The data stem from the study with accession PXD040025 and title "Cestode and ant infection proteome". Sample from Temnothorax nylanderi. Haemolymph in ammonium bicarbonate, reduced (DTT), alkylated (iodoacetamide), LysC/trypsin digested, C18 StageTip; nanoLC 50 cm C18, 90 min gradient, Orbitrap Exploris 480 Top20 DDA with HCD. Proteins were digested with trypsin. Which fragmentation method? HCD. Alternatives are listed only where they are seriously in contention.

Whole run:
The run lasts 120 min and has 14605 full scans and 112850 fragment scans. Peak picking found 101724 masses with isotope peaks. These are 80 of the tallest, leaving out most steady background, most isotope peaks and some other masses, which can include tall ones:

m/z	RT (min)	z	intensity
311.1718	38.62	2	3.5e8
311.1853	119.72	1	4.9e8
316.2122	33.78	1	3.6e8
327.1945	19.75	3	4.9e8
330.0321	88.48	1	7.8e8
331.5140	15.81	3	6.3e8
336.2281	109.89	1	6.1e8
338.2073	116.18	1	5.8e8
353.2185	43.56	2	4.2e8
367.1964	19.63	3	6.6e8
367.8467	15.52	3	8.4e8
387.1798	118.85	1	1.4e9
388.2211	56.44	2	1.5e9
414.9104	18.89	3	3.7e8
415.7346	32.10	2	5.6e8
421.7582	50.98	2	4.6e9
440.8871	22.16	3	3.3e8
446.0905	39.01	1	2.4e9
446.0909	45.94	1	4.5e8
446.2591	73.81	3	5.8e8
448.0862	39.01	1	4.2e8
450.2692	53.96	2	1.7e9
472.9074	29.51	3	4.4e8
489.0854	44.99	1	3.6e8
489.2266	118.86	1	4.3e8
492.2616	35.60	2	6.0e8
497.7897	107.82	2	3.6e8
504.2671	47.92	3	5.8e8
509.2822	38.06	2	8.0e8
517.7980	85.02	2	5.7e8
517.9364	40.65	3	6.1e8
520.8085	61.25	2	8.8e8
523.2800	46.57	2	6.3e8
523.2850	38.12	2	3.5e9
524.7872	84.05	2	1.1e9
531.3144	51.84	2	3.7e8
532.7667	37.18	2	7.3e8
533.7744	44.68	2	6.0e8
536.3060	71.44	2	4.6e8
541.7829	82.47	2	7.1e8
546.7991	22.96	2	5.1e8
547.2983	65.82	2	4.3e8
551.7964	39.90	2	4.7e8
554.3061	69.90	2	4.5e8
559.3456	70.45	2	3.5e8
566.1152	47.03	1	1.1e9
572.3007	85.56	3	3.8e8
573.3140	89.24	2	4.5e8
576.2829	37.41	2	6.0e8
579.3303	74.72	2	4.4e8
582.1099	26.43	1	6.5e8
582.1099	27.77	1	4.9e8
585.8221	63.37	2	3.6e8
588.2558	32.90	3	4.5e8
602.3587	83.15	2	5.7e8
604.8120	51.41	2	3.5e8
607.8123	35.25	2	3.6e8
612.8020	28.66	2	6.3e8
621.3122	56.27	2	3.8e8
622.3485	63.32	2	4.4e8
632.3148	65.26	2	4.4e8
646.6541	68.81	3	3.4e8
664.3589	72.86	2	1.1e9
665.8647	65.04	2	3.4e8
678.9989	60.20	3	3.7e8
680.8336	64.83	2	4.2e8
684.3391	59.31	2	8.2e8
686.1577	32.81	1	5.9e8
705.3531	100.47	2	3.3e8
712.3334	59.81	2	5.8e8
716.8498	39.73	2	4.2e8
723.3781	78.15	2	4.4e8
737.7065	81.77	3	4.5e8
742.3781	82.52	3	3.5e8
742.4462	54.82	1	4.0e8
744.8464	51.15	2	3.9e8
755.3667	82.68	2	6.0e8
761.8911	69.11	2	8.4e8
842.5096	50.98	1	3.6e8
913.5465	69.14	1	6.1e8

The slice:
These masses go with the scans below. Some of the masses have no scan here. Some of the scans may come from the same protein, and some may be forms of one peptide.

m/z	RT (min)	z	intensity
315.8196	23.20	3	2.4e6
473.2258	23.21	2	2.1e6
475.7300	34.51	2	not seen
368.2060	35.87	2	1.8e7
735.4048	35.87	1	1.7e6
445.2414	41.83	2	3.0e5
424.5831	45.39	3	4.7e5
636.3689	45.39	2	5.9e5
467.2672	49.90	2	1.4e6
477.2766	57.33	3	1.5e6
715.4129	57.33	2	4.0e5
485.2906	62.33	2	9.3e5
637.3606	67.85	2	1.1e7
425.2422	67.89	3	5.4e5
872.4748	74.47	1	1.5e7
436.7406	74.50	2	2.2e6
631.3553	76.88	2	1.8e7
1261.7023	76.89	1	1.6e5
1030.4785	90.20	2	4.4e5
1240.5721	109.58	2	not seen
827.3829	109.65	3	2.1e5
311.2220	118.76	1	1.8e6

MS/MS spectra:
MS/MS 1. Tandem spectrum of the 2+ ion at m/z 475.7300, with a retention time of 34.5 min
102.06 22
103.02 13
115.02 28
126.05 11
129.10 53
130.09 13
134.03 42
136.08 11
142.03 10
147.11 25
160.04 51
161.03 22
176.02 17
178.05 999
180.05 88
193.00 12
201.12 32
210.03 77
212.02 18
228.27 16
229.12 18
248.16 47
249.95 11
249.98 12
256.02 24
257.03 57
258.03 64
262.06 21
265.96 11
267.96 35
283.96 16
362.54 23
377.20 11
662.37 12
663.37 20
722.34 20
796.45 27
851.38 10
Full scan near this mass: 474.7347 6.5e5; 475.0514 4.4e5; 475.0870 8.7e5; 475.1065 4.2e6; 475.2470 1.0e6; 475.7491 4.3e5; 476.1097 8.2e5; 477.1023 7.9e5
Best candidate: VEMDVTEK
P(correct): 0.90
Assignments:
102.06: imm(E)
129.10: y1-H2O
130.09: y1-NH3
147.11: y1
201.12: a2
229.12: b2
377.20: y3
722.34: y6
851.38: y7

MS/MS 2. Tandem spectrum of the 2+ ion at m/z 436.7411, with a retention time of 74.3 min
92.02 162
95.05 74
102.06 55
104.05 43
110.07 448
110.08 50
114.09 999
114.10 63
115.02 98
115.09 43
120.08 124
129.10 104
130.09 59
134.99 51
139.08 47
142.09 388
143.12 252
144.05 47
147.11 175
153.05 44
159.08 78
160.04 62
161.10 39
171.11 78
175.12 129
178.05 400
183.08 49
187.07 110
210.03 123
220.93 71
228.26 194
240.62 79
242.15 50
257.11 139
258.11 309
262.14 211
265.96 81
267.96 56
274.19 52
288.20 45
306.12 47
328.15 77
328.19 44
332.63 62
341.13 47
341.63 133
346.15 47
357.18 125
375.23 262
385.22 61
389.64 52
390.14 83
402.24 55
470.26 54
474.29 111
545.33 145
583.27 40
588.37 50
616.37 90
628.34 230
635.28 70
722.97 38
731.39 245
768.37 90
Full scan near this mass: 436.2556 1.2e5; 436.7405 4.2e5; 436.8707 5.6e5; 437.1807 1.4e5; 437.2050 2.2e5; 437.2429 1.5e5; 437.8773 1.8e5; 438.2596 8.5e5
Best candidate: (ac)-VDAAVLDK
P(correct): 0.99
Assignments:
114.09: a1
129.10: y1-H2O
130.09: y1-NH3
142.09: b1
147.11: y1
242.15: internal-AAV
257.11: b2
258.11: internal-DAA
262.14: y2
328.15: b3
357.18: internal-DAAV
375.23: y3
474.29: y4
545.33: y5
616.37: y6
731.39: y7

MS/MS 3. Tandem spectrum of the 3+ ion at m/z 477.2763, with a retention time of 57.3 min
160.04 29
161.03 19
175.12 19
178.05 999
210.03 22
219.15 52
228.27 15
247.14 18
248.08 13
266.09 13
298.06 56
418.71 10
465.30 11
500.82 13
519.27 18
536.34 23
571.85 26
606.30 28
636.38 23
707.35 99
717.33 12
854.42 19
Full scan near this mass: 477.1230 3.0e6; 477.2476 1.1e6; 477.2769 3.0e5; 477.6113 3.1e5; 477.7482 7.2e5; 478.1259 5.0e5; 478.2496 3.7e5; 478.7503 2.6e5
Best candidate: GTEAAATTAVLLRR
P(correct): 0.90
Assignments:
175.12: y1
465.30: y8²⁺
500.82: y9²⁺
536.34: y10²⁺
571.85: y11²⁺
636.38: y12²⁺

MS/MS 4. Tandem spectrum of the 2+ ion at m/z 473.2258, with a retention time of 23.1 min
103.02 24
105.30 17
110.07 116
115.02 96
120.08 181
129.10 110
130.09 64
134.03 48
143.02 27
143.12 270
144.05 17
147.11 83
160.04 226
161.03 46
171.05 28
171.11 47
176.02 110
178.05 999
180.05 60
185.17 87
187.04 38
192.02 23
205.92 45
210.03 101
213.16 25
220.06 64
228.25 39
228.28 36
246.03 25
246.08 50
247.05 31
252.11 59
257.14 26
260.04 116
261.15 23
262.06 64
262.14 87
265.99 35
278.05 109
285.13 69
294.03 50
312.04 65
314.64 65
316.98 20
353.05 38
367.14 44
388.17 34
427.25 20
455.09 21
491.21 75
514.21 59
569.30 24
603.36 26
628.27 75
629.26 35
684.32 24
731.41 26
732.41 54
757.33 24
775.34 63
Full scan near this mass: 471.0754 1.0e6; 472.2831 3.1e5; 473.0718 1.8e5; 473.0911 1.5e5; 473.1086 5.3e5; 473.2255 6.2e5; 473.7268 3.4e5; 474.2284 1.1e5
Best candidate: GIFHNDDK
P(correct): 0.98
Assignments:
110.07: imm(H)
120.08: imm(F)
129.10: y1-H2O
130.09: y1-NH3
143.12: a2
147.11: y1
171.11: b2
262.14: y2
314.64: y5²⁺
367.14: internal-HND
388.17: y6²⁺
491.21: y4
514.21: internal-FHND
628.27: y5
684.32: b6
757.33: y6-H2O
775.34: y6

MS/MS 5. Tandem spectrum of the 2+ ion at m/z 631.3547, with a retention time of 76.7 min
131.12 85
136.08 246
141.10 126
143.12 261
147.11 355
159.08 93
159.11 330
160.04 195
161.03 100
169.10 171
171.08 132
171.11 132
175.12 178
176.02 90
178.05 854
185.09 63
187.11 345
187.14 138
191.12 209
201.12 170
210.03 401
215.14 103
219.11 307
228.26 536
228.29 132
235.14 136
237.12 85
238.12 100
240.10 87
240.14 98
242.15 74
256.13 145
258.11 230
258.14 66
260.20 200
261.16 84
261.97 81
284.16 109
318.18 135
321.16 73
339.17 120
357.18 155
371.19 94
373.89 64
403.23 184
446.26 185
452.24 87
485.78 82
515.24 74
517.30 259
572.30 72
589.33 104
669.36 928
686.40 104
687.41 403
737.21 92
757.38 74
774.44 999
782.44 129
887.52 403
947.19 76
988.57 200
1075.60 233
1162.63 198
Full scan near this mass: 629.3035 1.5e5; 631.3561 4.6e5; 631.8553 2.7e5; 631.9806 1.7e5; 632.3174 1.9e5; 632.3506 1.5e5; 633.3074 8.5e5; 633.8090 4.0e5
Best candidate: VSSTLSGLAGELK
P(correct): 0.99
Assignments:
147.11: y1
159.11: a2
169.10: b2-H2O
187.11: b2
240.10: internal-AGE-H2O
240.14: internal-LSG-H2O
242.15: internal-GLA
256.13: b3-H2O
258.11: internal-AGE
258.14: internal-LSG
260.20: y2
357.18: b4-H2O
371.19: internal-LAGE
446.26: y4
485.78: y10-H2O²⁺
517.30: y5
687.41: y7
774.44: y8
887.52: y9
988.57: y10
1075.60: y11
1162.63: y12

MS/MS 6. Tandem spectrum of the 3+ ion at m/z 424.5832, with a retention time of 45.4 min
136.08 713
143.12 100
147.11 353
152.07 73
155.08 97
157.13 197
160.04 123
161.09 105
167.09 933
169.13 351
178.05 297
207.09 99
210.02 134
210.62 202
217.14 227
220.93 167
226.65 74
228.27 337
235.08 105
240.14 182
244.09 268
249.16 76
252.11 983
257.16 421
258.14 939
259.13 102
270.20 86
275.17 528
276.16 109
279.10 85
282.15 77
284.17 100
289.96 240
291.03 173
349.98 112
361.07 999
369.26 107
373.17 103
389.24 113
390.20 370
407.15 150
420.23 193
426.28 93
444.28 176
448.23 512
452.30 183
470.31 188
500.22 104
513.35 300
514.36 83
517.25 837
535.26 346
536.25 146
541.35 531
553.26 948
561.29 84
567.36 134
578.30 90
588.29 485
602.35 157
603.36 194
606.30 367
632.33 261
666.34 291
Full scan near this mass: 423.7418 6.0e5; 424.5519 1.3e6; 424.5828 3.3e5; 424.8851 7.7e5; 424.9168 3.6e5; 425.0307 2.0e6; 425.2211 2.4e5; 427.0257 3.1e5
Best candidate: RLVTAVNEIEK
P(correct): 0.99
Assignments:
147.11: y1
226.65: b4-H2O²⁺
258.14: y2-H2O
259.13: y2-NH3
270.20: b2
276.16: y2
369.26: b3
389.24: y3
452.30: b4-H2O
470.31: b4
513.35: a5
541.35: b5
632.33: y5

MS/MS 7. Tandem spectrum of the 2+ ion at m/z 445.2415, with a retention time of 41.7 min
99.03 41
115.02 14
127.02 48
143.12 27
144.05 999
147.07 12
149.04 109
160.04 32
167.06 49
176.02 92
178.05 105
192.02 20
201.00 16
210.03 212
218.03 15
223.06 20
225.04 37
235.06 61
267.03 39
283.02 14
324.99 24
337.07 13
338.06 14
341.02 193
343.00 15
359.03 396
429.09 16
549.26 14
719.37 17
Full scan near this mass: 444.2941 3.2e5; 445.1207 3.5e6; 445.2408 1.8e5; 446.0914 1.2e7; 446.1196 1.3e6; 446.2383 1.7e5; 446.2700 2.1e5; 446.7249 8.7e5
Best candidate: GLGLSTADR
P(correct): 0.50
Assignments:
143.12: a2
549.26: y5
719.37: y7

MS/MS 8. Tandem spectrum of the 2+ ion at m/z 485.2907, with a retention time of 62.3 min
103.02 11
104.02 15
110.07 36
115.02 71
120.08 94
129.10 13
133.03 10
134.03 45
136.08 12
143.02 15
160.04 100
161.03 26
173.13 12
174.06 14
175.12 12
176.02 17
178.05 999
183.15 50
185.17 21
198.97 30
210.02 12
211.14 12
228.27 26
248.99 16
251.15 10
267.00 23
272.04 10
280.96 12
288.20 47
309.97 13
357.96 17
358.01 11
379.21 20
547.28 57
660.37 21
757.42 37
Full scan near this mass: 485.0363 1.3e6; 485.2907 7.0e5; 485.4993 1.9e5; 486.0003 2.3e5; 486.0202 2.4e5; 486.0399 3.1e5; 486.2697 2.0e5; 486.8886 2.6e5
Best candidate: LVPISGDIR
P(correct): 0.85
Assignments:
175.12: y1
185.17: a2
288.20: y2
379.21: y7²⁺
547.28: y5
660.37: y6
757.42: y7

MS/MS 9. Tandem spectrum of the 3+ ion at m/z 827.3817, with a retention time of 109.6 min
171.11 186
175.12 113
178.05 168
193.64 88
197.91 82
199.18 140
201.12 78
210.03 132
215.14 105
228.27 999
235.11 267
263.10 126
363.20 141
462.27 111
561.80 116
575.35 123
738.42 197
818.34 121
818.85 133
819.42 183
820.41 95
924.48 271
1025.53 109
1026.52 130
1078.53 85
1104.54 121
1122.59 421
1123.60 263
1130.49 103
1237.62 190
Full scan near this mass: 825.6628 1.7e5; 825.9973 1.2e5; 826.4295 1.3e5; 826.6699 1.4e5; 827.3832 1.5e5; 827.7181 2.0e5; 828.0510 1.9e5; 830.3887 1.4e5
Best candidate: DFGDVDYFGNLDPTGEYIVSTR
P(correct): 0.90
Assignments:
175.12: y1
235.11: a2
263.10: b2
363.20: y3
462.27: y4
561.80: y10²⁺
575.35: y5
738.42: y6
924.48: y8
1025.53: y9
1026.52: y9 isotope
1122.59: y10
1237.62: y11

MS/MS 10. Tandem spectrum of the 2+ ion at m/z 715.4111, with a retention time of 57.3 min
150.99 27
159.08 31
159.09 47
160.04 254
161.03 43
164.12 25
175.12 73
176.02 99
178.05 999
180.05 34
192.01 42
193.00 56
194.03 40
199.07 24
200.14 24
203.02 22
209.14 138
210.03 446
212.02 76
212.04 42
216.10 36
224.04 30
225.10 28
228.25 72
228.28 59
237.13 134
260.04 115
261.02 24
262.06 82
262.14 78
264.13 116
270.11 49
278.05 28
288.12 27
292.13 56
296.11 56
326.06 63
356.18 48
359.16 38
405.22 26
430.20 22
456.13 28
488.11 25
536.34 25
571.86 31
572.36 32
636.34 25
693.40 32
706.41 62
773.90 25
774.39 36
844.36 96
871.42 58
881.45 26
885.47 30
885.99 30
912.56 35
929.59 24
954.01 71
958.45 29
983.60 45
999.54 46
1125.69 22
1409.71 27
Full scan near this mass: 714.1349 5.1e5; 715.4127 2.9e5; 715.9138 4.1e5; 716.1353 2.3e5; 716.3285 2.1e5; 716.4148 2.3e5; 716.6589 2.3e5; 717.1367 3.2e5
The same neutral mass as scan 3, in a different charge state and at about the same time. Recurring here: that scan's y1, y10²⁺ and y11²⁺.
Best candidate: GTEAAATTAVLLRR
P(correct): 0.90
Assignments:
159.08: b2
175.12: y1
270.11: b3-H2O
288.12: b3
359.16: b4
430.20: b5
536.34: y10²⁺
571.86: y11²⁺
572.36: y11²⁺ isotope
706.41: prec-H2O²⁺
912.56: y8-NH3
929.59: y8
983.60: y9-NH3
1125.69: y11-NH3

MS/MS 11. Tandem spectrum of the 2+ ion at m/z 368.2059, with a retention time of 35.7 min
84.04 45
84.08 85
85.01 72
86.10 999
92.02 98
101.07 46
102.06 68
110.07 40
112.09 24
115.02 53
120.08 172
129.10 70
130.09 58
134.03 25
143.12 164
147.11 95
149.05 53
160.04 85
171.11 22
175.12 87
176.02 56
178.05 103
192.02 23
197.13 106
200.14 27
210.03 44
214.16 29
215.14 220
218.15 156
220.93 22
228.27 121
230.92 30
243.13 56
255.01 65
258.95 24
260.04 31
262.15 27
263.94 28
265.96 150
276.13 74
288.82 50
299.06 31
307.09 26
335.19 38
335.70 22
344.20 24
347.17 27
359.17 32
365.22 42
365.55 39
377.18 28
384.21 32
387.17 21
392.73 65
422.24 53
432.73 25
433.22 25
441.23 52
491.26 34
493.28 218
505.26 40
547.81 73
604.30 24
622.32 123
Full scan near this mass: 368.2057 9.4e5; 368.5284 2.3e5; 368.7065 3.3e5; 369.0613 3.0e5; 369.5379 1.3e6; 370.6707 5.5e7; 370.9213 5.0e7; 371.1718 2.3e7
Best candidate: LEAGFAK
P(correct): 0.99
Assignments:
84.04: imm(E-H2O)
84.08: imm(K-NH3)
86.10: imm(L/I)
102.06: imm(E)
120.08: imm(F)
129.10: y1-H2O
130.09: y1-NH3
147.11: y1
200.14: y2-H2O
215.14: a2
218.15: y2
243.13: b2
276.13: internal-AGF
347.17: internal-AGFA
365.22: y3
422.24: y4
493.28: y5
604.30: y6-H2O
622.32: y6

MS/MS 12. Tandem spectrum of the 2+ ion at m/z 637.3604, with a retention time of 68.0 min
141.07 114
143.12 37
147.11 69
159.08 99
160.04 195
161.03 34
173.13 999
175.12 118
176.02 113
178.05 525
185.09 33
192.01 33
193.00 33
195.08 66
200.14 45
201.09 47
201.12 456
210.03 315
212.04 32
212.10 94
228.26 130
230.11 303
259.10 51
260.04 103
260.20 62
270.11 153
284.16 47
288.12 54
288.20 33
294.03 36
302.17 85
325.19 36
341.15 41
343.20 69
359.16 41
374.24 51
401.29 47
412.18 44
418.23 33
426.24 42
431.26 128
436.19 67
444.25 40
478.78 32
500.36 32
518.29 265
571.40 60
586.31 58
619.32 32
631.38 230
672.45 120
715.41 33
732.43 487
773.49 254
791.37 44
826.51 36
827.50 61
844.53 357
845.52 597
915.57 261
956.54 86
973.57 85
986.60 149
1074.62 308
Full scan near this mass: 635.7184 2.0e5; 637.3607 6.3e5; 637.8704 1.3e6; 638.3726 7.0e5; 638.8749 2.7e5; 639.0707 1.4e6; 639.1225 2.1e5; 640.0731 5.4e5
Relative to scan 10, the neutral mass is about 156.10 Da lighter. Recurring here: scan 10's b2, b3, b4 and y1. Shifted by that mass: scan 10's y8 to 773.49 (y7 here).
Best candidate: GTEAAATTAVLLR
P(correct): 0.99
Assignments:
141.07: b2-H2O
159.08: b2
175.12: y1
270.11: b3-H2O
288.12: b3
288.20: y2
341.15: b4-H2O
359.16: b4
401.29: y3
500.36: y4
571.40: y5
672.45: y6
773.49: y7
826.51: y8-H2O
827.50: y8-NH3
844.53: y8
915.57: y9
986.60: y10

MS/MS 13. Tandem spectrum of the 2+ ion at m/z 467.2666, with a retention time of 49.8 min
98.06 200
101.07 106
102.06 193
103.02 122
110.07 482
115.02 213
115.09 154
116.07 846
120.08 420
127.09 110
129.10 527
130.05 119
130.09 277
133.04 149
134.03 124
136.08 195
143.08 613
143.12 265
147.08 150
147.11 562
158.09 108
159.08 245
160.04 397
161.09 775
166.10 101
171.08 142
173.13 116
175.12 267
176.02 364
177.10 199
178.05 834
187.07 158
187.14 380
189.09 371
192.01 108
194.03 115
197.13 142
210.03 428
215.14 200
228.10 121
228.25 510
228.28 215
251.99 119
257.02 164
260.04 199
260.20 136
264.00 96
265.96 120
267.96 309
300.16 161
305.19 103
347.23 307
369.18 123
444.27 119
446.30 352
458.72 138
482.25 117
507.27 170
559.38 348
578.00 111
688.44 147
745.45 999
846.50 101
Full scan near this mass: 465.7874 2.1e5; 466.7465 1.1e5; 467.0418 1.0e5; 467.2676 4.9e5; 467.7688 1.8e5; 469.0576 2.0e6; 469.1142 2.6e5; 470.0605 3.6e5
Best candidate: STGEIVSLK
P(correct): 0.99
Assignments:
102.06: imm(E)
129.10: y1-H2O
130.09: y1-NH3
147.11: y1
161.09: a2
171.08: b2-H2O
189.09: b2
215.14: y4-NH3²⁺
228.10: b3-H2O
260.20: y2
300.16: internal-GEI
347.23: y3
446.30: y4
559.38: y5
745.45: y7
846.50: y8

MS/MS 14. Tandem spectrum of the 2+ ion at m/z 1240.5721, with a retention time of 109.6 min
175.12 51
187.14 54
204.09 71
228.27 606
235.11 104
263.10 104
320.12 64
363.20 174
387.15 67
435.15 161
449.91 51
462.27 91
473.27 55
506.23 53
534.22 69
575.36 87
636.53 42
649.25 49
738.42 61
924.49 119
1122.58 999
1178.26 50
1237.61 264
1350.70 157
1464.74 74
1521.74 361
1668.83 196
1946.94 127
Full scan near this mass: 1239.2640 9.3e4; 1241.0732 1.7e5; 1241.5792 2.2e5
Same neutral mass as scan 9, at another charge and at about the same time. Shared peaks include scan 9's y1, y3, y4, y5, y6, y8, y10 and y11.
Best candidate: DFGDVDYFGNLDPTGEYIVSTR
P(correct): 0.99
Assignments:
175.12: y1
235.11: a2
263.10: b2
320.12: b3
363.20: y3
387.15: internal-GDVD
435.15: b4
462.27: y4
506.23: a5
534.22: b5
575.36: y5
649.25: b6
738.42: y6
924.49: y8
1122.58: y10
1237.61: y11
1350.70: y12
1464.74: y13
1521.74: y14
1668.83: y15
1946.94: y17

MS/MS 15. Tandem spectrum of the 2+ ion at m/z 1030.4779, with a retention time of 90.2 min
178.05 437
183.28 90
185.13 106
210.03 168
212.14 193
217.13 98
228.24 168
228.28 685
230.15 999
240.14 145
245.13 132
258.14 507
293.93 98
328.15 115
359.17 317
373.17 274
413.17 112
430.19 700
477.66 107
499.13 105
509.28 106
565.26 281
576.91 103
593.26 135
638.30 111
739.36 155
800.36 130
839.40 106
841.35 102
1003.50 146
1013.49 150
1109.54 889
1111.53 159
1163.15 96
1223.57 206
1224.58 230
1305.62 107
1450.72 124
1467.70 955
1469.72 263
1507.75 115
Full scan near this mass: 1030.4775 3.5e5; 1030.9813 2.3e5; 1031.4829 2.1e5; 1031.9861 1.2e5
Best candidate: (cam)-SLDGYPFNPC(cam)LTEAQYK
P(correct): 0.75
Assignments:
217.13: internal-PF-CO
230.15: a2
240.14: b2-H2O
245.13: internal-PF
258.14: b2
359.17: internal-PFN
373.17: b3
430.19: b4
509.28: y4
565.26: a5
593.26: b5
638.30: y5
739.36: y6
1109.54: y9
1223.57: y10
1467.70: y12

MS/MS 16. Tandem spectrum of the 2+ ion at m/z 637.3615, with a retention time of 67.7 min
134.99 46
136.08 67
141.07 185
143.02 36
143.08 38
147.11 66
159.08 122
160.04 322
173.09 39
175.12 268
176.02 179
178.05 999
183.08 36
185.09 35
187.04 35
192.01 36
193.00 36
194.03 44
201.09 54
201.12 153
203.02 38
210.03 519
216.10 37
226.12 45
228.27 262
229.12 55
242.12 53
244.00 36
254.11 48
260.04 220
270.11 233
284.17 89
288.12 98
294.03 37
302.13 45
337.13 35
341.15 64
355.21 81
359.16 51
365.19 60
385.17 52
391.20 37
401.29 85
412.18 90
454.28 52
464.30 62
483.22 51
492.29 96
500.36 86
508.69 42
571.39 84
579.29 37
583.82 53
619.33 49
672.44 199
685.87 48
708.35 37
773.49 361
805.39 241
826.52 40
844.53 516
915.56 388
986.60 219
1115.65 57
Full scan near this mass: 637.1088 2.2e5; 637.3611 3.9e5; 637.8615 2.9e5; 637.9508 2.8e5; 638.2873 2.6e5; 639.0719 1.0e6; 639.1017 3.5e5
Same precursor as scan 12 and at about the same time. Shared peaks include that scan's y3, y4, y5, y6, y7, y8, y9 and y10.
Best candidate: GTEAAATTAVLLR
P(correct): 0.99
Assignments:
141.07: b2-H2O
143.08: internal-AA
159.08: b2
173.09: internal-AT
175.12: y1
183.08: internal-EA-H2O
201.09: internal-EA
270.11: b3-H2O
288.12: b3
302.13: internal-TEA
341.15: b4-H2O
359.16: b4
401.29: y3
412.18: b5-H2O
483.22: b6-H2O
500.36: y4
571.39: y5
672.44: y6
773.49: y7
826.52: y8-H2O
844.53: y8
915.56: y9
986.60: y10
1115.65: y11

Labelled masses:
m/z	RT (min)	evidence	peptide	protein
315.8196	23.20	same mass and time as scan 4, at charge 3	GIFHNDDK	arginine kinase (A0A4S2KIB9)
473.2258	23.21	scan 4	GIFHNDDK	arginine kinase (A0A4S2KIB9)
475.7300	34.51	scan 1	VEMDVTEK	Uncharacterized protein LOC112465267 isoform X1 (A0A6J1R0J8)
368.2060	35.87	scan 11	LEAGFAK	a variant or close relative of arginine kinase (A0A4S2KIB9)
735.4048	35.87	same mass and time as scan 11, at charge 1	LEAGFAK	a variant or close relative of arginine kinase (A0A4S2KIB9)
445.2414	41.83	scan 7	GLGLSTADR (uncertain)	a variant or close relative of Fatty acyl-CoA reductase (A0A4S2KUW3), if the peptide is right
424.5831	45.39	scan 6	RLVTAVNEIEK	arginine kinase (A0A4S2KIB9)
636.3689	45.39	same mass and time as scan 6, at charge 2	RLVTAVNEIEK	arginine kinase (A0A4S2KIB9)
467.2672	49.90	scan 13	STGEIVSLK	Large ribosomal subunit protein eL20 (A0A4S2K3I8)
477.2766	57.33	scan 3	GTEAAATTAVLLRR	Uncharacterized protein LOC112465267 isoform X1 (A0A6J1R0J8)
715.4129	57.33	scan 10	GTEAAATTAVLLRR	Uncharacterized protein LOC112465267 isoform X1 (A0A6J1R0J8)
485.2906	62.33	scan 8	LVPISGDIR	Fatty acyl-CoA reductase (A0A4S2KUW3)
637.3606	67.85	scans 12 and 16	GTEAAATTAVLLR	Uncharacterized protein LOC112465267 isoform X1 (A0A6J1R0J8)
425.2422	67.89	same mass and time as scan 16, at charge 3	GTEAAATTAVLLR	Uncharacterized protein LOC112465267 isoform X1 (A0A6J1R0J8)
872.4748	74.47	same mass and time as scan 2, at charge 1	(ac)-VDAAVLDK	arginine kinase (A0A4S2KIB9)
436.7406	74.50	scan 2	(ac)-VDAAVLDK	arginine kinase (A0A4S2KIB9)
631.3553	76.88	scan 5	VSSTLSGLAGELK	a variant or close relative of arginine kinase (A0A4S2KIB9)
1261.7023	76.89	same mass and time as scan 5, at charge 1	VSSTLSGLAGELK	a variant or close relative of arginine kinase (A0A4S2KIB9)
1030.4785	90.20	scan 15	(cam)-SLDGYPFNPC(cam)LTEAQYK (uncertain)	a variant or close relative of arginine kinase (A0A4S2KIB9), if the peptide is right
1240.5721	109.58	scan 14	DFGDVDYFGNLDPTGEYIVSTR	arginine kinase (A0A4S2KIB9)
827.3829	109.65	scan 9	DFGDVDYFGNLDPTGEYIVSTR	arginine kinase (A0A4S2KIB9)
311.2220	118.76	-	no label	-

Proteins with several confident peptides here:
- Scans 1, 3, 10, 12 and 16: 3 peptides of Uncharacterized protein LOC112465267 isoform X1 (LOC112465267, A0A6J1R0J8, Temnothorax curvispinosus). These scans cover residues 704-725 of its 767 residues.
- Scans 2, 4, 5, 6, 9, 11 and 14: 6 peptides of arginine kinase (DBV15_03098, A0A4S2KIB9, Temnothorax longispinosus) or of its close relatives. Scan 15 may belong here too.